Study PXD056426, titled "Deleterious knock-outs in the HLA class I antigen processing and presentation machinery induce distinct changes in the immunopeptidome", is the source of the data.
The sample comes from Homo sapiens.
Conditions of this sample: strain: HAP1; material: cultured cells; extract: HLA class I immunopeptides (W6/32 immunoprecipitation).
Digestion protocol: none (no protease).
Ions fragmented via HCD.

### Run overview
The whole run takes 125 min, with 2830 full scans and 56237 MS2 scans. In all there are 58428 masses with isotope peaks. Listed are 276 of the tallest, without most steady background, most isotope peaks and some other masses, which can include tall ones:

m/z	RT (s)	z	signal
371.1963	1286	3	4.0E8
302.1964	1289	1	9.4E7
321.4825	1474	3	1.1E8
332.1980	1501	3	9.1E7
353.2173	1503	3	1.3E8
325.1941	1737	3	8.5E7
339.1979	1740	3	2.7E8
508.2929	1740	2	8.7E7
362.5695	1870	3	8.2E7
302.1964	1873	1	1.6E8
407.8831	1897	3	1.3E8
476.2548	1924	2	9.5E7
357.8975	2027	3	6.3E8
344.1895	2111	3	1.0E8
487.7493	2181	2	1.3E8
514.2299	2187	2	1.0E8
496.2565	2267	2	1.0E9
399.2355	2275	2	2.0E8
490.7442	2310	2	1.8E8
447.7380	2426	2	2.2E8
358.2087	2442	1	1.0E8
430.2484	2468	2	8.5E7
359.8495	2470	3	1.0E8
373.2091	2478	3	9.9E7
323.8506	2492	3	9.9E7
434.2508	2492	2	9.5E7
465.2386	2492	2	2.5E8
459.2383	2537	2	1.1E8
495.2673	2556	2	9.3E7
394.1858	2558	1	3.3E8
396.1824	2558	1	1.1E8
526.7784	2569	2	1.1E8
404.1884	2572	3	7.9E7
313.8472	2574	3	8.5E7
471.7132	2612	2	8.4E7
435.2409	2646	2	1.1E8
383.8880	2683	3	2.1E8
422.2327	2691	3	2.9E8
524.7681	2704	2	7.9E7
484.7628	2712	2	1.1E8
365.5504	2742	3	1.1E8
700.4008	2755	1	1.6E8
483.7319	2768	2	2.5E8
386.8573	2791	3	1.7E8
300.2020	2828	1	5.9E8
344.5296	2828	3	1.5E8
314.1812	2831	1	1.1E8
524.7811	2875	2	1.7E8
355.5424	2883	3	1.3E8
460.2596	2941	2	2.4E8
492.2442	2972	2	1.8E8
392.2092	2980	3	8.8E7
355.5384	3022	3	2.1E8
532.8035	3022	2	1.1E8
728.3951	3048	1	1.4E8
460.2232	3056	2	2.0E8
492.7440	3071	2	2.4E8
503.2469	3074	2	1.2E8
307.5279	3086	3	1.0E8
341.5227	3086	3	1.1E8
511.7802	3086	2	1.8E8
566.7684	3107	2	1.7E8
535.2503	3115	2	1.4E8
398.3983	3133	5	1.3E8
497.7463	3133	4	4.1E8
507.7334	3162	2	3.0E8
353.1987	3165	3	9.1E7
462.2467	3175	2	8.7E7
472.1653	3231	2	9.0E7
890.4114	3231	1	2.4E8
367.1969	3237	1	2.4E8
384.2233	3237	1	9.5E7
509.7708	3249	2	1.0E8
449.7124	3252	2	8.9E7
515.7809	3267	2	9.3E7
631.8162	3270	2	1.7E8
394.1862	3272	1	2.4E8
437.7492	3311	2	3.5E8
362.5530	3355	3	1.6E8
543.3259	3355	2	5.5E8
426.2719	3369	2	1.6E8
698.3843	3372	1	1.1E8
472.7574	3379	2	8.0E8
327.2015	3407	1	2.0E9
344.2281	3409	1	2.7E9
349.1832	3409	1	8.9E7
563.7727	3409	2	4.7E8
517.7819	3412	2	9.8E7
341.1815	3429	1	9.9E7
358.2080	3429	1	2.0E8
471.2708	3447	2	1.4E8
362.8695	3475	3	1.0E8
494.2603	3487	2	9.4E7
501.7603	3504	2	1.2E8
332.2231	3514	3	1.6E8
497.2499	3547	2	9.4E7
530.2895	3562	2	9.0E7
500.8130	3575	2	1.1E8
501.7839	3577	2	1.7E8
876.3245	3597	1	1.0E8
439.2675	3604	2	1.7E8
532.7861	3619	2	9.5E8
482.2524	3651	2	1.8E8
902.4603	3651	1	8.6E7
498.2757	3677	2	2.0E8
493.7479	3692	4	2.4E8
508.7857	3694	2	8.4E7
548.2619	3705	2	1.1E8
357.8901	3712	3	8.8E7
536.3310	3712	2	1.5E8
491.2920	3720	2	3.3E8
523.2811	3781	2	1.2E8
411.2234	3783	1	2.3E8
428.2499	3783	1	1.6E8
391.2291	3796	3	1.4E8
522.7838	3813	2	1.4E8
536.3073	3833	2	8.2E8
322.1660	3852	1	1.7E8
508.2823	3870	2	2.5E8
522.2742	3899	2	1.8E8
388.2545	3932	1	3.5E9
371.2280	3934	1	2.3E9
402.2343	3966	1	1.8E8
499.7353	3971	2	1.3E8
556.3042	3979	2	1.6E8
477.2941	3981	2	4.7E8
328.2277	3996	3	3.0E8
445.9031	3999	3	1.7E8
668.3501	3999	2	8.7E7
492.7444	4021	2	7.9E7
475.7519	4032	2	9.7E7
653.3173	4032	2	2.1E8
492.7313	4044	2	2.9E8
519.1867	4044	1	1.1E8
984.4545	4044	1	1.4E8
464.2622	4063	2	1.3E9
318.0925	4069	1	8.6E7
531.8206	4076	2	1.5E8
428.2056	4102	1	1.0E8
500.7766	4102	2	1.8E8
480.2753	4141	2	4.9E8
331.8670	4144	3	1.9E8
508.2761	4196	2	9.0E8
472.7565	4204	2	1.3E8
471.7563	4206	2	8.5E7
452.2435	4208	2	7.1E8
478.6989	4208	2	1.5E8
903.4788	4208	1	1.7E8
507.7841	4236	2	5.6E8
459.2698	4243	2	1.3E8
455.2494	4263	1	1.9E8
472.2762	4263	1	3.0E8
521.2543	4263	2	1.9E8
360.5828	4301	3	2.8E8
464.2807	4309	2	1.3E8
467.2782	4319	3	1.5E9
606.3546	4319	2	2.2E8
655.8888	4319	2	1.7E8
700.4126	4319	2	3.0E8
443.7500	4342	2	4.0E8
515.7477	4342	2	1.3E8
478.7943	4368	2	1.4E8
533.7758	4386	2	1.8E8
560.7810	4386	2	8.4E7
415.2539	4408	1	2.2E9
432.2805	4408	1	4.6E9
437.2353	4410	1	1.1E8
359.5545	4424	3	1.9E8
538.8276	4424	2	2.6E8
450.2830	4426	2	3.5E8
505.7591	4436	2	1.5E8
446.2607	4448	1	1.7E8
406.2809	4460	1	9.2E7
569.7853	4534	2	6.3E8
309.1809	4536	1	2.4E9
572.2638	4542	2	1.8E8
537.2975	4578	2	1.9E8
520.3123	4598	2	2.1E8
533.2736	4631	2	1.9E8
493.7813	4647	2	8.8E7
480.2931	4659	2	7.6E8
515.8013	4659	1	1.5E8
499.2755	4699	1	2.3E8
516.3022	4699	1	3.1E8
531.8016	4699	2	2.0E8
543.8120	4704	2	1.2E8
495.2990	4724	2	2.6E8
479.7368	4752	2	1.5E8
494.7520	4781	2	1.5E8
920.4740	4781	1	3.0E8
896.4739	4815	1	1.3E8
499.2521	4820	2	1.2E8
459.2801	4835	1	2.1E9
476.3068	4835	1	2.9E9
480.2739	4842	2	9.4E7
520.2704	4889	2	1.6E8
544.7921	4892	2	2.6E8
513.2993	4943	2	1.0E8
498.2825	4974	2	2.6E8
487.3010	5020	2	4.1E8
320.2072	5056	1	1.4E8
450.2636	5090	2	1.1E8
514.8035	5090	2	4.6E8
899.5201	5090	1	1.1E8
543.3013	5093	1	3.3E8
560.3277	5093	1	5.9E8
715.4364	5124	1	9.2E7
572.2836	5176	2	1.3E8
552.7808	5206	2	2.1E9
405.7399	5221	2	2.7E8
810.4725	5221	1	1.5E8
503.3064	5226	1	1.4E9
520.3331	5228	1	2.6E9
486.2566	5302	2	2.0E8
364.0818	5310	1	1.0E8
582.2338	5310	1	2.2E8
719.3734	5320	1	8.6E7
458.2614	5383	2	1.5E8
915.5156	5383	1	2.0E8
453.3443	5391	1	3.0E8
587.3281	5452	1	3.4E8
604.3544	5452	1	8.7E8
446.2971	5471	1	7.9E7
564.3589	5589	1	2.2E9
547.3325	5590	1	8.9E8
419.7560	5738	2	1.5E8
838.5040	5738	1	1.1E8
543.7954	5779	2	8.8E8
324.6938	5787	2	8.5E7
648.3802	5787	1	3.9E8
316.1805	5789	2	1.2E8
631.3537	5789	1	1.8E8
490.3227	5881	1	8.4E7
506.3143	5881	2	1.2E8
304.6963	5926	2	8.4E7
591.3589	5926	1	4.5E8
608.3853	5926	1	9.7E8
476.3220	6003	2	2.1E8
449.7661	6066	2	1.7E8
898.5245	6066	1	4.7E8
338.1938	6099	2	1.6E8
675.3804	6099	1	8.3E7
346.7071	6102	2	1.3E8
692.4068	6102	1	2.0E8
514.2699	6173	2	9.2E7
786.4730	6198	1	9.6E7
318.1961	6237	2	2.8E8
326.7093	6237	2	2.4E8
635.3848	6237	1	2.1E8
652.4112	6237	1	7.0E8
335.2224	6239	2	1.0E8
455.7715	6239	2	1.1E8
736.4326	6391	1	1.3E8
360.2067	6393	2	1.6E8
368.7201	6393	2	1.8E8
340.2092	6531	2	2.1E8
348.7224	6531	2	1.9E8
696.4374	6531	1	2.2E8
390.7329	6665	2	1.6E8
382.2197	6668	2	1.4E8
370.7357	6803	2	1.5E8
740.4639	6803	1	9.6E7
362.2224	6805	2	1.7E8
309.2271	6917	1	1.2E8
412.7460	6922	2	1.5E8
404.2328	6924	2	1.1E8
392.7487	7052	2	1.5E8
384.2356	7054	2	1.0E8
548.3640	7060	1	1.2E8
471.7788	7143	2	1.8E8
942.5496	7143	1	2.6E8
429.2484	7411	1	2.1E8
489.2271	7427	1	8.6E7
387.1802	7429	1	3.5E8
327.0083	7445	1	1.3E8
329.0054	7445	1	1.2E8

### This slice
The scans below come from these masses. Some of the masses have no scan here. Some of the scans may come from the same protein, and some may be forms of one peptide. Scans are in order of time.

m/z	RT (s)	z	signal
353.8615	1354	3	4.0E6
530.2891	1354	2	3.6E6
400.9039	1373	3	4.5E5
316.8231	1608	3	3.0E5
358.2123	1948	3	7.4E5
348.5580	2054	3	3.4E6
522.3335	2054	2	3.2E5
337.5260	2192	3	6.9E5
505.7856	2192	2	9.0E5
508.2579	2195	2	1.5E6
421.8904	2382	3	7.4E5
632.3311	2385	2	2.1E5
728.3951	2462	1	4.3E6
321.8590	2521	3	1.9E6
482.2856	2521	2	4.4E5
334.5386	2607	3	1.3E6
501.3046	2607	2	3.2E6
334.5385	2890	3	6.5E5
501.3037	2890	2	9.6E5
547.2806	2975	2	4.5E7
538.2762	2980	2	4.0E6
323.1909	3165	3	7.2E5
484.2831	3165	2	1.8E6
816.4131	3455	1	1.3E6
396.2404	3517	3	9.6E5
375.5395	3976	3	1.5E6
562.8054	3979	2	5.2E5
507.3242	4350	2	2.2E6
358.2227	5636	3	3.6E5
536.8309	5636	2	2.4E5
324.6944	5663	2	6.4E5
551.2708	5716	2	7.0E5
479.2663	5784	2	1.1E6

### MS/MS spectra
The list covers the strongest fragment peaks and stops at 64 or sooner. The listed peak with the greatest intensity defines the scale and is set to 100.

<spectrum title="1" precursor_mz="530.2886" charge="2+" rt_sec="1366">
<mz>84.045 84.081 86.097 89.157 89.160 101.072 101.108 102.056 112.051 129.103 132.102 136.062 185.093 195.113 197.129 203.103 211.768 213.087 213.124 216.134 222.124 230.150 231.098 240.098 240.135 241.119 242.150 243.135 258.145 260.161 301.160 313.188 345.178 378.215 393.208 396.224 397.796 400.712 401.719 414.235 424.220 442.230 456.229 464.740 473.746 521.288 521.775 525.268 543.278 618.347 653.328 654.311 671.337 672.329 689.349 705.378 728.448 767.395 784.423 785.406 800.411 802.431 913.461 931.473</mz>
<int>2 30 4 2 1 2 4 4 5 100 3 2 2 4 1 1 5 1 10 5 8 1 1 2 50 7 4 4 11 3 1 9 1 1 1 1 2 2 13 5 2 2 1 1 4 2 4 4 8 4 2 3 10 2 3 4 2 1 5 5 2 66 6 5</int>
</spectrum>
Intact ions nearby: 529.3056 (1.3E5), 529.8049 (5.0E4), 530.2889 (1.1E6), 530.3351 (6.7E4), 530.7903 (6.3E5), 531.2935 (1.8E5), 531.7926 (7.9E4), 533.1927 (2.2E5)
Call: KEPSKTEQL [good, 95%]
Peak annotations: 84.045: imm(E-H2O) | 84.081: imm(K-NH3) | 86.097: imm(L/I) | 101.072: imm(Q) | 101.108: a1 | 102.056: imm(E) | 132.102: y1 | 185.093: int. PS | 203.103: int. TE-CO | 213.087: int. TE-H2O | 216.134: int. SK | 230.150: a2 | 231.098: int. TE | 240.135: b2-H2O | 241.119: b2-NH3 | 242.150: y2-H2O | 243.135: y2-NH3 | 258.145: b2 | 260.161: y2 | 301.160: y5-NH3^2 | 313.188: int. PSK | 393.208: y7-NH3^2 | 400.712: b7^2 | 401.719: y7^2 | 414.235: a4 | 424.220: b4-H2O | 442.230: b4 | 456.229: b8-NH3^2 | 464.740: b8^2 | 521.288: p-H2O^2 | 521.775: p-NH3^2 | 543.278: int. PSKTE | 618.347: y5 | 671.337: int. PSKTEQ | 705.378: y6 | 784.423: y7-H2O | 785.406: y7-NH3 | 800.411: b7 | 802.431: y7 | 913.461: y8-H2O | 931.473: y8

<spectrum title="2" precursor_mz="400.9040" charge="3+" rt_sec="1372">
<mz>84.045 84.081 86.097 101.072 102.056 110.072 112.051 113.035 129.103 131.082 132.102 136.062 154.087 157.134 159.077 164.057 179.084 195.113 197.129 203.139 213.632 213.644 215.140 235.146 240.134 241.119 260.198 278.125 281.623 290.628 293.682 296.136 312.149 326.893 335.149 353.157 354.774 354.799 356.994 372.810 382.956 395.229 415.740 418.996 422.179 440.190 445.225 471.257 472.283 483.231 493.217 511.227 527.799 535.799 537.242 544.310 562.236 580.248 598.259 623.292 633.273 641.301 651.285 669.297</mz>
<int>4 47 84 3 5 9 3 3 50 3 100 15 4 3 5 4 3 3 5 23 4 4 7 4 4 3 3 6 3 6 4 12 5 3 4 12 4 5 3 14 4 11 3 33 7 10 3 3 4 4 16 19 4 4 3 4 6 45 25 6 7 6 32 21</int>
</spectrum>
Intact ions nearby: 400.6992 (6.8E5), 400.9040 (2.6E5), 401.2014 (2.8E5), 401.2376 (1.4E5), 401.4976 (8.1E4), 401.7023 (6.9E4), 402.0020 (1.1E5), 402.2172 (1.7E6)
Call: KEIKAQQDKL [good, 90%]
Peak annotations: 84.045: imm(E-H2O) | 84.081: imm(K-NH3) | 86.097: imm(L/I) | 101.072: imm(Q) | 102.056: imm(E) | 132.102: y1 | 240.134: b2-H2O | 241.119: b2-NH3 | 260.198: y2 | 395.229: p-NH3^3 | 415.740: y7^2 | 471.257: b8^2 | 472.283: y8^2 | 527.799: y9-H2O^2

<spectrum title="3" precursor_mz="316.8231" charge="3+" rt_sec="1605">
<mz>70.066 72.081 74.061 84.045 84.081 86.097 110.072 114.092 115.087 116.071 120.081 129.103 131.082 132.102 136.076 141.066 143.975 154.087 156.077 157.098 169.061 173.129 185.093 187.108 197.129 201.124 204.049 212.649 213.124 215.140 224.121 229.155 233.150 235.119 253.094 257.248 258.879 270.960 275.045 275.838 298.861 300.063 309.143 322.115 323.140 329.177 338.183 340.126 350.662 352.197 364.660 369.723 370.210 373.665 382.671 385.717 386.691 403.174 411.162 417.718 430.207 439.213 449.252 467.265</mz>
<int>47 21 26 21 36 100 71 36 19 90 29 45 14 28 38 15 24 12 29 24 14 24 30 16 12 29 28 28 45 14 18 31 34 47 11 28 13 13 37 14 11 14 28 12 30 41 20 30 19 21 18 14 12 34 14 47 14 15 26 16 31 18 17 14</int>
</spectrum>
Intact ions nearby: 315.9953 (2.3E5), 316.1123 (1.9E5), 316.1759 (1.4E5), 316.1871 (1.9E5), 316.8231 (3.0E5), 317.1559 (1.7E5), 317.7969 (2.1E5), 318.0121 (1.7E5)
Call: ASDHAPHTL [firm, 99%]
Peak annotations: 70.066: imm(P) | 74.061: imm(T) | 86.097: imm(L/I) | 110.072: imm(H) | 114.092: y1-H2O | 131.082: a2 | 132.102: y1 | 141.066: b2-H2O | 215.140: y2-H2O | 233.150: y2 | 322.115: int. SDH-H2O | 329.177: y6-H2O^2 | 338.183: y6^2 | 340.126: int. SDH | 352.197: y3-H2O | 370.210: y3 | 386.691: y7-H2O^2 | 411.162: b4 | 430.207: y8-H2O^2 | 439.213: y8^2 | 449.252: y4-H2O | 467.265: y4

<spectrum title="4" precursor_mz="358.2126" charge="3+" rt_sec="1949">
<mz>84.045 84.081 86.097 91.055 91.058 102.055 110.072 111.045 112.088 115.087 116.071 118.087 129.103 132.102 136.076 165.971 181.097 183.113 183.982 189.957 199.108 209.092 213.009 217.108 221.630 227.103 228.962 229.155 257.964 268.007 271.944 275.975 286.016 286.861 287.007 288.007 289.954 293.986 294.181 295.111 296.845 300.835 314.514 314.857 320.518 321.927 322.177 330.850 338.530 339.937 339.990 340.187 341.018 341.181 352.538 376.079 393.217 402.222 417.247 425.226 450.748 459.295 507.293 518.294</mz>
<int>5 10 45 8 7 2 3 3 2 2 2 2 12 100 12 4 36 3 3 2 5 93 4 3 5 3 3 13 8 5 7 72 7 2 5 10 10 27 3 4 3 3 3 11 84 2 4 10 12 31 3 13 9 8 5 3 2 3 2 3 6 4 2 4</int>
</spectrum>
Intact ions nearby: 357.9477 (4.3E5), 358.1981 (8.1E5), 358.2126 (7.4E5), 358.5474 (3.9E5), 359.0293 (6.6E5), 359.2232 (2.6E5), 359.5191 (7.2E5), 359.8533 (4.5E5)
Call: RERLTERL [good, 85%]
Peak annotations: 84.045: imm(E-H2O) | 86.097: imm(L/I) | 102.055: imm(E) | 112.088: imm(R-NH3) | 132.102: y1 | 221.630: b3^2 | 352.538: p-NH3^3 | 393.217: b6^2 | 417.247: y3 | 425.226: b3-NH3 | 518.294: y4

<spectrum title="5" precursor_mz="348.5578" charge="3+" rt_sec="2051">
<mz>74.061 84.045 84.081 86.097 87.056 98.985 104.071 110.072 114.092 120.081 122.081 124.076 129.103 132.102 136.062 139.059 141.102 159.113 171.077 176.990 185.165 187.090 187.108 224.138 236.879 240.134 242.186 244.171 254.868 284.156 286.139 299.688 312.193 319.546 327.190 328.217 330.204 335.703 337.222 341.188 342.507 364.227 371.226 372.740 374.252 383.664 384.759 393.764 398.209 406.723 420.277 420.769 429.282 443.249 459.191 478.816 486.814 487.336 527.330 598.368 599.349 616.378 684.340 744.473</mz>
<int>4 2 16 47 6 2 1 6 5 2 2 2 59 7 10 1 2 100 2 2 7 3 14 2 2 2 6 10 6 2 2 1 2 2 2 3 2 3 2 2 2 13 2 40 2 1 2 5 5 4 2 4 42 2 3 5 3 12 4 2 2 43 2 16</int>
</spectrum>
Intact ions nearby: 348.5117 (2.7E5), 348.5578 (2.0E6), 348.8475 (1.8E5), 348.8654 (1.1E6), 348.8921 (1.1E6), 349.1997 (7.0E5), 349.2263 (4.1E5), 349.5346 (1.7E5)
Call: SVIKELRKA [firm, 99%]
Peak annotations: 84.045: imm(E-H2O) | 84.081: imm(K-NH3) | 86.097: imm(L/I) | 159.113: a2 | 187.108: b2 | 242.186: int. IK | 244.171: y4^2 | 299.688: y5-H2O^2 | 319.546: y8^3 | 364.227: y6-NH3^2 | 372.740: y6^2 | 374.252: y3 | 420.277: y7-H2O^2 | 420.769: y7-NH3^2 | 429.282: y7^2 | 478.816: y8^2 | 487.336: y4 | 527.330: int. KELR | 598.368: y5-H2O | 599.349: y5-NH3 | 616.378: y5 | 744.473: y6

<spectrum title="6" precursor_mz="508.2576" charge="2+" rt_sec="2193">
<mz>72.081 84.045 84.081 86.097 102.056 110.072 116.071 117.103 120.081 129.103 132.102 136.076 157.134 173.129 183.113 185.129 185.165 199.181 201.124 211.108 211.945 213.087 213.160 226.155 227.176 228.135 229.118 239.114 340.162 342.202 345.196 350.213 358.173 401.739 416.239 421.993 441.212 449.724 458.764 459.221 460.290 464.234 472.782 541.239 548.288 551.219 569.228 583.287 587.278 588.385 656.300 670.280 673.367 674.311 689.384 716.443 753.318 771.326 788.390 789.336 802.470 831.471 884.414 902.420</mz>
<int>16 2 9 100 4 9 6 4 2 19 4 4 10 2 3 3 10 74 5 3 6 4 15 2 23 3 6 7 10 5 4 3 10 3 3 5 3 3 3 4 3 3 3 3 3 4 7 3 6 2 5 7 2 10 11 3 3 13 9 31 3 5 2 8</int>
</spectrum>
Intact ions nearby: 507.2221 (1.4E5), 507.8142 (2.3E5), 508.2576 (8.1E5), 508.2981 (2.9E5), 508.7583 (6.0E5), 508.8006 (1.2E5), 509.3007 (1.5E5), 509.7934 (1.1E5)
Call: ILDSGATHTT [firm, 98%]
Peak annotations: 86.097: imm(L/I) | 102.056: y1-H2O | 110.072: imm(H) | 199.181: a2 | 201.124: int. LD-CO | 227.176: b2 | 229.118: int. LD | 239.114: int. TH | 340.162: y3-H2O | 342.202: b3 | 358.173: y3 | 441.212: y4-H2O | 459.221: y4 | 587.278: y6 | 656.300: y7-H2O | 674.311: y7 | 771.326: y8-H2O | 789.336: y8 | 884.414: y9-H2O | 902.420: y9
Looks chimeric with: ALDQKVRSV, 2+, precursor 508.30. Ions: 185.129: b2 | 460.290: y4 | 588.385: y5 | 716.443: y6 | 831.471: y7

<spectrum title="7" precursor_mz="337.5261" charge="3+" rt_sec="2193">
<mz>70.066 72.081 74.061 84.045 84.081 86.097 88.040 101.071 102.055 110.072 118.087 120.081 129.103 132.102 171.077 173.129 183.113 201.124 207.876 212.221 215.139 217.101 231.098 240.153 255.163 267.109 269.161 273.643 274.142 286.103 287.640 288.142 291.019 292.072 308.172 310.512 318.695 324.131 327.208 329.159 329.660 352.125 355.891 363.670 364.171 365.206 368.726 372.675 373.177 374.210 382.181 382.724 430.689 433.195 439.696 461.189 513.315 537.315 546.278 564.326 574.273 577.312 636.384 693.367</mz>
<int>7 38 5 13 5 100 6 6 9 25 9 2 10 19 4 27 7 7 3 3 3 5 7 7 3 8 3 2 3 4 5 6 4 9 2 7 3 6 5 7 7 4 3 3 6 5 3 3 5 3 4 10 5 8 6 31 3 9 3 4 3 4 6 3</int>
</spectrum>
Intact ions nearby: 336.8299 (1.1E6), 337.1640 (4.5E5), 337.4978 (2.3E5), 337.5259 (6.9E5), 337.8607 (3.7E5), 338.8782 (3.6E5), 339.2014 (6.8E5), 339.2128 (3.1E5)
Call: SLKAHVQEV [good, 95%]
Peak annotations: 72.081: imm(V) | 84.045: imm(E-H2O) | 84.081: imm(K-NH3) | 86.097: imm(L/I) | 101.071: imm(Q) | 102.055: imm(E) | 110.072: imm(H) | 118.087: y1 | 173.129: a2 | 183.113: b2-H2O | 201.124: b2 | 269.161: b5^2 | 308.172: int. AHV | 318.695: b6^2 | 374.210: b7-NH3^2 | 382.724: b7^2 | 537.315: b5 | 636.384: b6

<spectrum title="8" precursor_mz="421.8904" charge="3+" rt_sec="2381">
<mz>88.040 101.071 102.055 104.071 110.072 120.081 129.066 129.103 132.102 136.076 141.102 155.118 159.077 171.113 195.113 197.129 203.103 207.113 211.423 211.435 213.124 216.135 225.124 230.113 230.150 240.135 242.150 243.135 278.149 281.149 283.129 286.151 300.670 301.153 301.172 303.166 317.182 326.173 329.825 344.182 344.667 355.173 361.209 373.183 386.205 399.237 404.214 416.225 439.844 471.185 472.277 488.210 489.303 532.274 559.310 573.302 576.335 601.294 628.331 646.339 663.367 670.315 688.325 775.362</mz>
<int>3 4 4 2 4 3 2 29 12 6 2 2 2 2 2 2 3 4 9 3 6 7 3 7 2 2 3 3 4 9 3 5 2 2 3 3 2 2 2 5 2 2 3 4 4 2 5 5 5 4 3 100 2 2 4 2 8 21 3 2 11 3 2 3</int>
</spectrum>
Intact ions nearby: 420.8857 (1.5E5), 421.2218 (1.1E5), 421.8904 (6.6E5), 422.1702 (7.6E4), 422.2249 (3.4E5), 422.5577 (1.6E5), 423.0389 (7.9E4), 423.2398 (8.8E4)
Call: RESDLSSKTQL [firm, 99%]
Peak annotations: 88.040: imm(D) | 101.071: imm(Q) | 102.055: imm(E) | 132.102: y1 | 216.135: int. SK | 230.113: int. TQ | 230.150: int. KT | 242.150: y2-H2O | 243.135: y2-NH3 | 286.151: b2 | 301.153: b5^2 | 303.166: int. SSK | 317.182: int. SKT | 344.182: y3-NH3 | 344.667: b6^2 | 355.173: b3-H2O | 361.209: y3 | 373.183: b3 | 404.214: int. SSKT | 471.185: b4-NH3 | 472.277: y4-NH3 | 488.210: b4 | 489.303: y4 | 559.310: y5-NH3 | 573.302: a5 | 576.335: y5 | 601.294: b5 | 646.339: y6-NH3 | 663.367: y6 | 670.315: b6-H2O | 688.325: b6 | 775.362: b7

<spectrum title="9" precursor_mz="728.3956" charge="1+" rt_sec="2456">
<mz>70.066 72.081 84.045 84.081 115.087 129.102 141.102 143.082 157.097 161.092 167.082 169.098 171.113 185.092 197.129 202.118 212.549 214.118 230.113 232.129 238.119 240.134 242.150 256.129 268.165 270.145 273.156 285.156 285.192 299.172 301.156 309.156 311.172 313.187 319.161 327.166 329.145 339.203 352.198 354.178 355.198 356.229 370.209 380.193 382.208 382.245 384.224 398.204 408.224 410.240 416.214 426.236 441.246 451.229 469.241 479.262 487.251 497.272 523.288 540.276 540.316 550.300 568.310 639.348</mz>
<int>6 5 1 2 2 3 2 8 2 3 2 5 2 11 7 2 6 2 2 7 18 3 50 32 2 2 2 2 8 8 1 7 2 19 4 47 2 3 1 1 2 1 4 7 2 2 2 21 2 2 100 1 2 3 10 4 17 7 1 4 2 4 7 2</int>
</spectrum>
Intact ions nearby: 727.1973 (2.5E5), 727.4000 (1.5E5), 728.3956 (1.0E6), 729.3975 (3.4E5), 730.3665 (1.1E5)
Call: AAVAPSAAA [firm, 99%]
Peak annotations: 70.066: imm(P) | 72.081: imm(V) | 115.087: a2 | 141.102: int. AP-CO | 143.082: b2 | 157.097: int. PS-CO | 161.092: y2 | 167.082: int. PS-H2O | 169.098: int. AP | 171.113: int. AV | 185.092: int. PS | 214.118: y3-H2O | 230.113: int. SAA | 232.129: y3 | 238.119: int. APS-H2O | 242.150: b3 | 256.129: int. APS | 268.165: int. VAP | 285.192: a4 | 313.187: b4 | 319.161: y4 | 327.166: int. APSA | 339.203: int. AVAP | 355.198: int. VAPS | 382.245: a5 | 398.204: y5-H2O | 410.240: b5 | 416.214: y5 | 469.241: y6-H2O | 479.262: b6-H2O | 487.251: y6 | 497.272: b6 | 540.316: a7 | 550.300: b7-H2O | 568.310: b7 | 639.348: b8

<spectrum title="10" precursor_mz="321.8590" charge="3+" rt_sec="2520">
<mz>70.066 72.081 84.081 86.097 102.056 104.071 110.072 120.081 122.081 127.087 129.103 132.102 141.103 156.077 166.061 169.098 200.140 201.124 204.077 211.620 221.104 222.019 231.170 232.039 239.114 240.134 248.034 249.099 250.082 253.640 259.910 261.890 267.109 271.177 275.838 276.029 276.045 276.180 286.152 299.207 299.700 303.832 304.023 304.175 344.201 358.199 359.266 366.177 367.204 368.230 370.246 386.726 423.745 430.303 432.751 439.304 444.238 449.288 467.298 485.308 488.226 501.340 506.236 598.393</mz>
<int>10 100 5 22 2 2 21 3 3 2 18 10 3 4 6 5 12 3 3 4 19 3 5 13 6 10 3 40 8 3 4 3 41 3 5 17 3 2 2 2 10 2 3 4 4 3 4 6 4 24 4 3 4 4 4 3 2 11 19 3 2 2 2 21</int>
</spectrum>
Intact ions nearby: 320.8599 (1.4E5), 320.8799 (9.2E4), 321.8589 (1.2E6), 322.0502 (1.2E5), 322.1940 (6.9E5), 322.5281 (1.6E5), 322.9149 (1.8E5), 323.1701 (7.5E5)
Call: VEHPAAKVL [firm, 99%]
Peak annotations: 70.066: imm(P) | 72.081: imm(V) | 84.081: imm(K-NH3) | 86.097: imm(L/I) | 102.056: imm(E) | 110.072: imm(H) | 132.102: y1 | 141.103: int. PA-CO | 169.098: int. PA | 200.140: int. AK | 201.124: a2 | 231.170: y2 | 239.114: int. EH-CO | 240.134: int. PAA | 249.099: int. EH-H2O | 267.109: int. EH | 271.177: int. AAK | 299.207: int. AKV | 299.700: y6^2 | 358.199: b7-H2O^2 | 359.266: y3 | 366.177: b3 | 367.204: b7^2 | 368.230: y7^2 | 370.246: int. AAKV | 423.745: y8-H2O^2 | 430.303: y4 | 432.751: y8^2 | 467.298: int. PAAKV | 501.340: y5 | 598.393: y6

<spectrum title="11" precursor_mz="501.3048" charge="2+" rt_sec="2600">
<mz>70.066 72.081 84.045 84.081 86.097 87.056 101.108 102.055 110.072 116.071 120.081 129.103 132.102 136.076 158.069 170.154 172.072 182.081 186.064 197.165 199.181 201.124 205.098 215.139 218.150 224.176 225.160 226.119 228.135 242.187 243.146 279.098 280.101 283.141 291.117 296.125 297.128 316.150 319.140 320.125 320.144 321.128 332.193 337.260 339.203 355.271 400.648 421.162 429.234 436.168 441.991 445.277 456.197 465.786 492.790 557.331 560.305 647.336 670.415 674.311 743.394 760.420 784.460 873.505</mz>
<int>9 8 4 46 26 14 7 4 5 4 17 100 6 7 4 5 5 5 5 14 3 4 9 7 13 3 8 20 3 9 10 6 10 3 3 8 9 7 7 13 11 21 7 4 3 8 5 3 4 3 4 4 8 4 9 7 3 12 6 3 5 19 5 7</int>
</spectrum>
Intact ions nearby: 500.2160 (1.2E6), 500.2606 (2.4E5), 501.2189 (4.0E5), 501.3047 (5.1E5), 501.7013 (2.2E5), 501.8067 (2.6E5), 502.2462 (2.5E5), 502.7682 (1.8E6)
Call: KLISDINKA [firm, 99%]
Peak annotations: 84.081: imm(K-NH3) | 86.097: imm(L/I) | 87.056: imm(N) | 101.108: a1 | 201.124: y2-NH3 | 218.150: y2 | 224.176: b2-H2O | 225.160: b2-NH3 | 242.187: b2 | 316.150: int. ISD | 332.193: y3 | 337.260: b3-H2O | 355.271: b3 | 429.234: int. LISD | 445.277: y4 | 492.790: p-NH3^2 | 557.331: b5 | 560.305: y5 | 647.336: y6 | 670.415: b6 | 743.394: y7-NH3 | 760.420: y7 | 784.460: b7 | 873.505: y8

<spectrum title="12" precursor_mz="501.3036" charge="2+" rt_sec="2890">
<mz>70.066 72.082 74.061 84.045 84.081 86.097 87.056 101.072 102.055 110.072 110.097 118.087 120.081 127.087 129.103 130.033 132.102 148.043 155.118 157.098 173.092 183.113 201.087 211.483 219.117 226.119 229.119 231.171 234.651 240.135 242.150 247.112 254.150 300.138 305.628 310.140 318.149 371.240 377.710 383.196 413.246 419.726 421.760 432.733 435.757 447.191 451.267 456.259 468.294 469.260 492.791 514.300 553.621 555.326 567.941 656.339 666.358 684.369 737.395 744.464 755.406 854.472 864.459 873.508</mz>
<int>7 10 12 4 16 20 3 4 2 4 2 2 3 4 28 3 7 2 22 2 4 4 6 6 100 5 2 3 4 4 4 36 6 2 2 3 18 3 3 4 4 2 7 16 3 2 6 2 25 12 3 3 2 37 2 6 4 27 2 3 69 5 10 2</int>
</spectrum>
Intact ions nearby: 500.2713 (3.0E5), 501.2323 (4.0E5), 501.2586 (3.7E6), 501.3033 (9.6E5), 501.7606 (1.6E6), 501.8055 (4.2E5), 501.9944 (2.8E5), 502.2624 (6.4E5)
Call: KESGKLQVL [good, 90%]
Peak annotations: 72.082: imm(V) | 84.045: imm(E-H2O) | 84.081: imm(K-NH3) | 86.097: imm(L/I) | 101.072: imm(Q) | 102.055: imm(E) | 132.102: y1 | 231.171: y2 | 240.135: b2-H2O | 377.710: b7-NH3^2 | 435.757: b8^2 | 492.791: p-NH3^2 | 744.464: y7 | 873.508: y8

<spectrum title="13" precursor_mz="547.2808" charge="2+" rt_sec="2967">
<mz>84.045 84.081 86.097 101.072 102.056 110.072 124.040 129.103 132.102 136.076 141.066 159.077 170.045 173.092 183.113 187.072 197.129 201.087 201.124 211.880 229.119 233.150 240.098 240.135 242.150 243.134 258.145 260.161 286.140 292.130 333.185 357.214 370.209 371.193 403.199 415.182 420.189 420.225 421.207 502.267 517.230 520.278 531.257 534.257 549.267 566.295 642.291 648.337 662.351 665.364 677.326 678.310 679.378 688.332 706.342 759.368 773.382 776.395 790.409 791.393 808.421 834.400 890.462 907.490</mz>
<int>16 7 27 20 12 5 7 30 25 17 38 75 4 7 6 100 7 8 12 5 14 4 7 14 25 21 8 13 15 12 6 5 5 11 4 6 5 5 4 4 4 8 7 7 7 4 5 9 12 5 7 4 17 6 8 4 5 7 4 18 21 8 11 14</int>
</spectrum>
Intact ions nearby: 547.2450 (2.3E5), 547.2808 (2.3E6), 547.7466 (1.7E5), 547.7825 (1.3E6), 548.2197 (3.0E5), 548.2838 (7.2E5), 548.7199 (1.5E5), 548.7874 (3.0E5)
Call: GEVEKYQQL [firm, 99%]
Peak annotations: 84.045: imm(E-H2O) | 84.081: imm(K-NH3) | 86.097: imm(L/I) | 101.072: imm(Q) | 102.056: imm(E) | 132.102: y1 | 136.076: imm(Y) | 159.077: a2 | 187.072: b2 | 201.124: int. EV-CO | 229.119: int. EV | 242.150: y2-H2O | 243.134: y2-NH3 | 258.145: a3 | 260.161: y2 | 286.140: b3 | 292.130: int. YQ | 357.214: int. VEK | 370.209: y3-H2O | 371.193: y3-NH3 | 403.199: int. EKY-H2O | 415.182: b4 | 420.189: int. YQQ | 420.225: int. KYQ | 421.207: int. EKY | 520.278: int. VEKY | 534.257: y4-NH3 | 549.267: int. EKYQ | 662.351: y5-NH3 | 679.378: y5 | 688.332: b6-H2O | 706.342: b6 | 790.409: y6-H2O | 791.393: y6-NH3 | 808.421: y6 | 834.400: b7 | 890.462: y7-NH3 | 907.490: y7

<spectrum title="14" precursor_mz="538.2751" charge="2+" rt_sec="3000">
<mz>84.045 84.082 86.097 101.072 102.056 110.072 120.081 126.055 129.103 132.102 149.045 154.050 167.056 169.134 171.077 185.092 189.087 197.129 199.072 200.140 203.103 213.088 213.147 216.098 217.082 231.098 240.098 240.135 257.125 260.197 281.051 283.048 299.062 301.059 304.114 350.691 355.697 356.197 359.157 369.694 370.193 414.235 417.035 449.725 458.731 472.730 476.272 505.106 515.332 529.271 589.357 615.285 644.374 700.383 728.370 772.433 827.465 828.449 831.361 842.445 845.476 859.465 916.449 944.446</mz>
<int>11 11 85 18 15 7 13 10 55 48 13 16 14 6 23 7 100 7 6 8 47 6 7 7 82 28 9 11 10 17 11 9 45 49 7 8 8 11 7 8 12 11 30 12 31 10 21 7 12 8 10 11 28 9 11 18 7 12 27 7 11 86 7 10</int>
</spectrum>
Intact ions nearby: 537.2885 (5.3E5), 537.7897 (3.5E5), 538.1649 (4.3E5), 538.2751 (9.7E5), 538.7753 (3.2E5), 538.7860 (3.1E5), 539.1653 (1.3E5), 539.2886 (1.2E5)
Call: SESQERNLL [firm, 99%]
Peak annotations: 84.045: imm(E-H2O) | 86.097: imm(L/I) | 101.072: imm(Q) | 102.056: imm(E) | 132.102: y1 | 189.087: a2 | 199.072: b2-H2O | 216.098: int. SQ | 217.082: b2 | 304.114: b3 | 472.730: b8^2 | 515.332: y4 | 529.271: p-H2O^2 | 644.374: y5 | 772.433: y6 | 831.361: b7 | 842.445: y7-NH3 | 859.465: y7 | 916.449: a8 | 944.446: b8

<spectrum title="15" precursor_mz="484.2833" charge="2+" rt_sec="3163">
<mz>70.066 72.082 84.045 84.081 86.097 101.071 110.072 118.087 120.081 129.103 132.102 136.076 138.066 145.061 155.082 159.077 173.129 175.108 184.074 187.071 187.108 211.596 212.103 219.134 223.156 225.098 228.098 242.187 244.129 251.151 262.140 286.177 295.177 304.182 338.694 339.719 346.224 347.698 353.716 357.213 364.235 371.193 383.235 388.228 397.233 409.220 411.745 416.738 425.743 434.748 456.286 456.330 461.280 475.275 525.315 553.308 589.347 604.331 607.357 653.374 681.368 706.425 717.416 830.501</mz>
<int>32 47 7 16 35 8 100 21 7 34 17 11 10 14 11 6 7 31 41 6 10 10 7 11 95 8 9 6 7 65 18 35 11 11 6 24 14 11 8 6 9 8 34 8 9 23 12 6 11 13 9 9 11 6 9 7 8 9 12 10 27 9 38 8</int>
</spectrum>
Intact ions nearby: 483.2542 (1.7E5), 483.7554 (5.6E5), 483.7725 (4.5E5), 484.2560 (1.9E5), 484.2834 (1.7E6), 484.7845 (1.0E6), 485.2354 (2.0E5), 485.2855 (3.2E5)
Call: HILKDVSGV [firm, 99%]
Peak annotations: 72.082: imm(V) | 84.081: imm(K-NH3) | 86.097: imm(L/I) | 110.072: imm(H) | 118.087: y1 | 145.061: int. SG | 175.108: y2 | 187.108: int. VS | 223.156: a2 | 242.187: int. LK | 244.129: y3-H2O | 251.151: b2 | 262.140: y3 | 295.177: b5-H2O^2 | 304.182: b5^2 | 346.224: b3-H2O | 353.716: b6^2 | 357.213: int. LKD | 364.235: b3 | 388.228: b7-H2O^2 | 397.233: b7^2 | 416.738: b8-H2O^2 | 425.743: b8^2 | 475.275: p-H2O^2 | 589.347: b5-H2O | 604.331: y6 | 607.357: b5 | 706.425: b6 | 717.416: y7 | 830.501: y8

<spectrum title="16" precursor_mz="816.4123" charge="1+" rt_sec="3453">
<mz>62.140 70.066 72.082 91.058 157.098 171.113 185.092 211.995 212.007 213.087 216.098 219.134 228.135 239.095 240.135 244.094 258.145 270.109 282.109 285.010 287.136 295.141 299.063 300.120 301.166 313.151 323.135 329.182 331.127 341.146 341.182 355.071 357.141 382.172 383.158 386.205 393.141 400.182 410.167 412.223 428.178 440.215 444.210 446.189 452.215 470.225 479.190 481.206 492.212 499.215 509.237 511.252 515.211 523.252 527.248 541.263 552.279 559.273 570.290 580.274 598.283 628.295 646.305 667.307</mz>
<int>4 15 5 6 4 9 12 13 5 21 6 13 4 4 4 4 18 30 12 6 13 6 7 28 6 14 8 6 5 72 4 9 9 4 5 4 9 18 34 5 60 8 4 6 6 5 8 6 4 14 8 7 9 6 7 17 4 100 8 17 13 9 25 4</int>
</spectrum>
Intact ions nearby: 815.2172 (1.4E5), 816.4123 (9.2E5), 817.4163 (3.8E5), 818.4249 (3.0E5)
Call: VASPDGASL [firm, 99%]
Peak annotations: 70.066: imm(P) | 72.082: imm(V) | 171.113: b2 | 216.098: int. GAS | 219.134: y2 | 244.094: int. DGA | 258.145: b3 | 270.109: int. PDG | 282.109: int. SPD-H2O | 300.120: int. SPD | 329.182: y4-H2O | 331.127: int. DGAS | 341.146: int. PDGA | 357.141: int. SPDG | 428.178: int. PDGAS | 444.210: y5-H2O | 452.215: b5-H2O | 470.225: b5 | 509.237: b6-H2O | 527.248: b6 | 541.263: y6-H2O | 559.273: y6 | 570.290: a7 | 580.274: b7-H2O | 598.283: b7 | 628.295: y7-H2O | 646.305: y7 | 667.307: b8-H2O

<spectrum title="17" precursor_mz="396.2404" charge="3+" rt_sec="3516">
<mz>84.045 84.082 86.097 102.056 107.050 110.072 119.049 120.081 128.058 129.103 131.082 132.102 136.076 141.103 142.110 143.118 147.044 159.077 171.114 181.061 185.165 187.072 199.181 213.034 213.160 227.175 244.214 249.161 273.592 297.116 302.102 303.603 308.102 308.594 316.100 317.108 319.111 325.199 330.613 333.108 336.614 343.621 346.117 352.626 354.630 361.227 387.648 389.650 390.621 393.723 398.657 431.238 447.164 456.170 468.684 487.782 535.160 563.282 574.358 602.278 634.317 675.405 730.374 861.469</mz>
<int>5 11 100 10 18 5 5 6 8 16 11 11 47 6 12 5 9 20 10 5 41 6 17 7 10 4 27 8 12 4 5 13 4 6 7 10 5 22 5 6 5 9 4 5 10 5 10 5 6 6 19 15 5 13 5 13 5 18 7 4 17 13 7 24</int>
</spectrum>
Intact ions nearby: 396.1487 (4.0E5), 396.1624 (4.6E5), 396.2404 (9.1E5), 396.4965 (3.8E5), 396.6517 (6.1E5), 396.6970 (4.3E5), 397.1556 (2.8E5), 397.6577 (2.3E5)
Call: VLLGETGKEKL [firm, 99%]
Peak annotations: 84.045: imm(E-H2O) | 84.082: imm(K-NH3) | 86.097: imm(L/I) | 102.056: imm(E) | 132.102: y1 | 185.165: a2 | 213.160: b2 | 393.723: y7-H2O^2 | 431.238: y8^2 | 487.782: y9^2 | 574.358: y5 | 675.405: y6 | 861.469: y8

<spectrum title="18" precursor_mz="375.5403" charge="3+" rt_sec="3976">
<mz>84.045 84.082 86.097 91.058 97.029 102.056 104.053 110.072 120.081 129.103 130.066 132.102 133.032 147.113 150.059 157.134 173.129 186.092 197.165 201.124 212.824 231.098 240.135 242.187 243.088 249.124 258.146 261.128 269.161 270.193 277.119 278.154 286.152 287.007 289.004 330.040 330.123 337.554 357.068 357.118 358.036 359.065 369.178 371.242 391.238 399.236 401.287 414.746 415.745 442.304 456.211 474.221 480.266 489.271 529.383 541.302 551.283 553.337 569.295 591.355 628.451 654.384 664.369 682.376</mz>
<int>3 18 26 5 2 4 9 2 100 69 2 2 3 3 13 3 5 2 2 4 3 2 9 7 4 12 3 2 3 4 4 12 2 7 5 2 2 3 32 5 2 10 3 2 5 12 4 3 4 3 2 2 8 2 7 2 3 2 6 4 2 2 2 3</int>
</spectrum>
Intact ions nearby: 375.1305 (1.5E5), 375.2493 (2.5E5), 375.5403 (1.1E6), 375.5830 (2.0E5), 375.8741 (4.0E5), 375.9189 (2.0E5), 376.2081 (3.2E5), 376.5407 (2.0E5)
Call: FEEKSIIKM [firm, 99%]
Peak annotations: 84.045: imm(E-H2O) | 84.082: imm(K-NH3) | 86.097: imm(L/I) | 102.056: imm(E) | 104.053: imm(M) | 120.081: imm(F) | 150.059: y1 | 173.129: int. SI-CO | 201.124: int. SI | 240.135: int. EK-H2O | 242.187: int. IK | 249.124: a2 | 258.146: int. EK | 261.128: y2-NH3 | 277.119: b2 | 278.154: y2 | 391.238: y3 | 415.745: y7-H2O^2 | 442.304: int. KSII | 474.221: int. EEKS | 480.266: y8-H2O^2 | 489.271: y8^2 | 591.355: y5

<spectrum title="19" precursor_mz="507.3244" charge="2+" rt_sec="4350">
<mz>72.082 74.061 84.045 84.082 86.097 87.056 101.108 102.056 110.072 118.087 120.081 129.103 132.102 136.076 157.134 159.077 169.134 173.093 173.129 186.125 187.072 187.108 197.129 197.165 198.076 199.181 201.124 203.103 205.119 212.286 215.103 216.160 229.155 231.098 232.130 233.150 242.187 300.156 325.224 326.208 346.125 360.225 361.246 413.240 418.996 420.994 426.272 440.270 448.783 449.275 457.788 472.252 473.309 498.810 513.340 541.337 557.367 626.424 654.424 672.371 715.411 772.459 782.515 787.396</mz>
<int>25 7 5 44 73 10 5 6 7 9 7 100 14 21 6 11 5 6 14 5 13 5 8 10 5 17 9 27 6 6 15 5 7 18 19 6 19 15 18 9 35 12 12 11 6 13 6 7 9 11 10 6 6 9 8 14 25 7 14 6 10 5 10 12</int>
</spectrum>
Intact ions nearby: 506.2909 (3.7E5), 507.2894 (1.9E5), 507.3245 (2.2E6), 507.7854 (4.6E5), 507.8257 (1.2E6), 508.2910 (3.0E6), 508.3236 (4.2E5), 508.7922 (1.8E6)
Call: KLDAILKNV [firm, 99%]
Peak annotations: 72.082: imm(V) | 84.082: imm(K-NH3) | 86.097: imm(L/I) | 87.056: imm(N) | 101.108: a1 | 118.087: y1 | 215.103: y2-NH3 | 232.130: y2 | 242.187: b2 | 300.156: int. LDA | 360.225: y3 | 413.240: int. LDAI | 440.270: b8-NH3^2 | 448.783: b8^2 | 473.309: y4 | 498.810: p-NH3^2 | 513.340: a5 | 541.337: b5 | 626.424: a6 | 654.424: b6 | 772.459: y7 | 782.515: b7

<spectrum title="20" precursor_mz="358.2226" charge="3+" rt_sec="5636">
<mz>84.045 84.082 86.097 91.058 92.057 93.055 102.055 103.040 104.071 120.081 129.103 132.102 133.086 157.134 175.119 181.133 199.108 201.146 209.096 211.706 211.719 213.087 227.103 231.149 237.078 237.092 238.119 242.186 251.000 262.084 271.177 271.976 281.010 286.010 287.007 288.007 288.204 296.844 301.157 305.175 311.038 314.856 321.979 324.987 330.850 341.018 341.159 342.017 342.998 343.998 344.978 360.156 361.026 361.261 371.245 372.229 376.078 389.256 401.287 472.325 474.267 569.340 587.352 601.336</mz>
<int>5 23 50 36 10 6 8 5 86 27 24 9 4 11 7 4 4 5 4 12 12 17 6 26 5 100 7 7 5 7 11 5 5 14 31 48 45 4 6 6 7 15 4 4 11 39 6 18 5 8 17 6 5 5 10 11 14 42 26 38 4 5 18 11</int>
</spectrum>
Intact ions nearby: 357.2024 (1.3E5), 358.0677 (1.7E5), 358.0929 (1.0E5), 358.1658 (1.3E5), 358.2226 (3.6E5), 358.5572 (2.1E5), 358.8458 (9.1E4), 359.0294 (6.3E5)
Call: KLFPDAIRL [firm, 99%]
Peak annotations: 84.082: imm(K-NH3) | 86.097: imm(L/I) | 120.081: imm(F) | 132.102: y1 | 201.146: y3^2 | 242.186: b2 | 271.177: y2-NH3 | 288.204: y2 | 360.156: int. FPD | 361.261: a3 | 371.245: b3-H2O | 372.229: b3-NH3 | 389.256: b3 | 401.287: y3 | 472.325: y4 | 569.340: y5-H2O | 587.352: y5 | 601.336: b5

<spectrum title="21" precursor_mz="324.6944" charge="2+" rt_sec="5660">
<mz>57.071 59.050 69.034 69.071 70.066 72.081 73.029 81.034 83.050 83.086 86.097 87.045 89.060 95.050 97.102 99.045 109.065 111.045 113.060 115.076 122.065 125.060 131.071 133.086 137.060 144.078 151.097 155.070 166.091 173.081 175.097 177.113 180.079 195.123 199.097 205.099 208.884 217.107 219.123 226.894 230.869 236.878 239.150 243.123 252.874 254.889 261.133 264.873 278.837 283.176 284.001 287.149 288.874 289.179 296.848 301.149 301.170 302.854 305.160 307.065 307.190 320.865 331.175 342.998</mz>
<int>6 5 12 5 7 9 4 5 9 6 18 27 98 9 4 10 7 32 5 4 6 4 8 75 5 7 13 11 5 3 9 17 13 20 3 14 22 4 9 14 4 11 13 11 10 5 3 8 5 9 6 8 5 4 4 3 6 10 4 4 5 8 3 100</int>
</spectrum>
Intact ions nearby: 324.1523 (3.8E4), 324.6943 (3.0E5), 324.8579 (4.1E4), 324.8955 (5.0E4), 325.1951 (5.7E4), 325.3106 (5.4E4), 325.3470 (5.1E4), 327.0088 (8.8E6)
Call: unidentified

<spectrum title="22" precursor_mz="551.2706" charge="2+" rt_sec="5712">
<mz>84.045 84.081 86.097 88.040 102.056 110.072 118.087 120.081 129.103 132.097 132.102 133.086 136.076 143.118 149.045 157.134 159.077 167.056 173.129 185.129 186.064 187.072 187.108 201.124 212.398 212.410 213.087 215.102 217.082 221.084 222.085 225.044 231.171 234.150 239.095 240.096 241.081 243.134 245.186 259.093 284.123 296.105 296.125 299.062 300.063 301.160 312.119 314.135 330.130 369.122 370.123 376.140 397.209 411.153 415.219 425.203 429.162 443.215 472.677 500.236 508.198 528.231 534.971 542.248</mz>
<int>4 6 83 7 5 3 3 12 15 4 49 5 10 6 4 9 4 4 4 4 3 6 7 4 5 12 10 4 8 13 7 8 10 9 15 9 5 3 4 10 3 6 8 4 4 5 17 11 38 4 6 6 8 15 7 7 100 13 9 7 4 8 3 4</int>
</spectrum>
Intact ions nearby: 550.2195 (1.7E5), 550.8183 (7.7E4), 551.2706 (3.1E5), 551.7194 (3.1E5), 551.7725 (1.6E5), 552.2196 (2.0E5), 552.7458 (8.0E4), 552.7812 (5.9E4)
Call: EEALPDTDVL [firm, 99%]
Peak annotations: 84.045: imm(E-H2O) | 86.097: imm(L/I) | 88.040: imm(D) | 102.056: a1 | 132.102: y1 | 231.171: y2 | 241.081: b2-H2O | 259.093: b2 | 296.125: int. PDT-H2O | 312.119: b3-H2O | 314.135: int. PDT | 330.130: b3 | 397.209: int. ALPD | 415.219: a4 | 425.203: b4-H2O | 429.162: int. PDTD | 443.215: b4 | 528.231: int. PDTDV

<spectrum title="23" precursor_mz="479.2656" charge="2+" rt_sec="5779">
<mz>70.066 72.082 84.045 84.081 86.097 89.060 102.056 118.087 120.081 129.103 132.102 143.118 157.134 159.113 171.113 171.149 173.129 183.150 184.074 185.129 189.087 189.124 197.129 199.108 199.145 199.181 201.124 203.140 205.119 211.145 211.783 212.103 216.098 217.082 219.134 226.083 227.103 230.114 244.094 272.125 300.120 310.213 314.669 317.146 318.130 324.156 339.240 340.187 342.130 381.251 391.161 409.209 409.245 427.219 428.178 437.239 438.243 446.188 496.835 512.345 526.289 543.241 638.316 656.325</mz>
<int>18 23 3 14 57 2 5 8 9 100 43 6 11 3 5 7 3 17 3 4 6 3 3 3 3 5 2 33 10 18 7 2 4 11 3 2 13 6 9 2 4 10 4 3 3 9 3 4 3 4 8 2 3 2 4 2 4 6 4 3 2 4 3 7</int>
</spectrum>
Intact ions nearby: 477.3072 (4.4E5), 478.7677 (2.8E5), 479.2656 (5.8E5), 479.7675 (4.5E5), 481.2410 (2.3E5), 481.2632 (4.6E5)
Call: SETQPLVAL [firm, 99%]
Peak annotations: 70.066: imm(P) | 72.082: imm(V) | 84.045: imm(E-H2O) | 86.097: imm(L/I) | 102.056: imm(E) | 132.102: y1 | 185.129: y2-H2O | 189.087: a2 | 203.140: y2 | 217.082: b2 | 300.120: b3-H2O | 310.213: int. PLV | 318.130: b3 | 381.251: int. PLVA | 428.178: b4-H2O | 446.188: b4 | 512.345: y5 | 543.241: b5 | 638.316: b6-H2O | 656.325: b6

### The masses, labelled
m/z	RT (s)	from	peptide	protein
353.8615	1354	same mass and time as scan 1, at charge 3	KEPSKTEQL	AMOT
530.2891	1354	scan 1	KEPSKTEQL	AMOT
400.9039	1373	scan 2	KEIKAQQDKL	SPTBN1
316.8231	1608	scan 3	ASDHAPHTL	CAD
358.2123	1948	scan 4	RERLTERL	CAD
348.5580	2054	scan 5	SVIKELRKA	MZT1
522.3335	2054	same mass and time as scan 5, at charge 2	SVIKELRKA	MZT1
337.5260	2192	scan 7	SLKAHVQEV	KTN1
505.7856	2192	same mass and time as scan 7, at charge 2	SLKAHVQEV	KTN1
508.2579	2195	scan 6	ILDSGATHTT	ACTL6A
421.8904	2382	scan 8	RESDLSSKTQL	KTN1
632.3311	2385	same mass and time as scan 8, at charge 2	RESDLSSKTQL	KTN1
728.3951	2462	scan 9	AAVAPSAAA	AMOT
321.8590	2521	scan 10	VEHPAAKVL	TCP1
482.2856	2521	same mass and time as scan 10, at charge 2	VEHPAAKVL	TCP1
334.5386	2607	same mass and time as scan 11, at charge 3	KLISDINKA	SPTBN1
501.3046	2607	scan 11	KLISDINKA	SPTBN1
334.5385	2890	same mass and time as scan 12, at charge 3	KESGKLQVL	RAD54B
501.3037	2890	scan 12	KESGKLQVL	RAD54B
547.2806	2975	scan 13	GEVEKYQQL	PFDN6
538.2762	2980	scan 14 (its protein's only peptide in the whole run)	SESQERNLL	TATDN2 (rests on one peptide)
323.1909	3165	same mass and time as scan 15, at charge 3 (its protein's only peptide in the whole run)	HILKDVSGV	MGME1 (rests on one peptide)
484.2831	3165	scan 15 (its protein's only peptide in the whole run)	HILKDVSGV	MGME1 (rests on one peptide)
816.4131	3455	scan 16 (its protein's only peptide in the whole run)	VASPDGASL	ATP10D (rests on one peptide)
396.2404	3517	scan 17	VLLGETGKEKL	RPS11
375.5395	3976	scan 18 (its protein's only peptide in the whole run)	FEEKSIIKM	SCP2 (rests on one peptide)
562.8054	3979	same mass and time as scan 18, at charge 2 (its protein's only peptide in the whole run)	FEEKSIIKM	SCP2 (rests on one peptide)
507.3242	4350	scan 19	KLDAILKNV	NCOA6
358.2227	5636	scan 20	KLFPDAIRL	BFAR
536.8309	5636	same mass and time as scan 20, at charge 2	KLFPDAIRL	BFAR
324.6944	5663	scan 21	not assigned	-
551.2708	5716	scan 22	EEALPDTDVL	CAD
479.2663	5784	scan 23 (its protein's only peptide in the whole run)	SETQPLVAL	RAB28 (rests on one peptide)

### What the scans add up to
- Scans 1 and 9: 2 peptides of Angiomotin (AMOT, Q4VCS5). These scans cover residues 771-779 and 957-965 of its 1084 residues.
- Scans 2 and 11: 2 peptides of Spectrin beta chain, non-erythrocytic 1 (SPTBN1, Q01082). These scans cover residues 387-395 and 924-933 of its 2364 residues.
- Scans 3, 4 and 22: 3 peptides of Multifunctional protein CAD (CAD, P27708). These scans cover residues 371-378, 1684-1692 and 2133-2142 of its 2225 residues.
- Scans 7 and 8: 2 peptides of Kinectin (KTN1, Q86UP2). These scans cover residues 906-914 and 952-962 of its 1357 residues.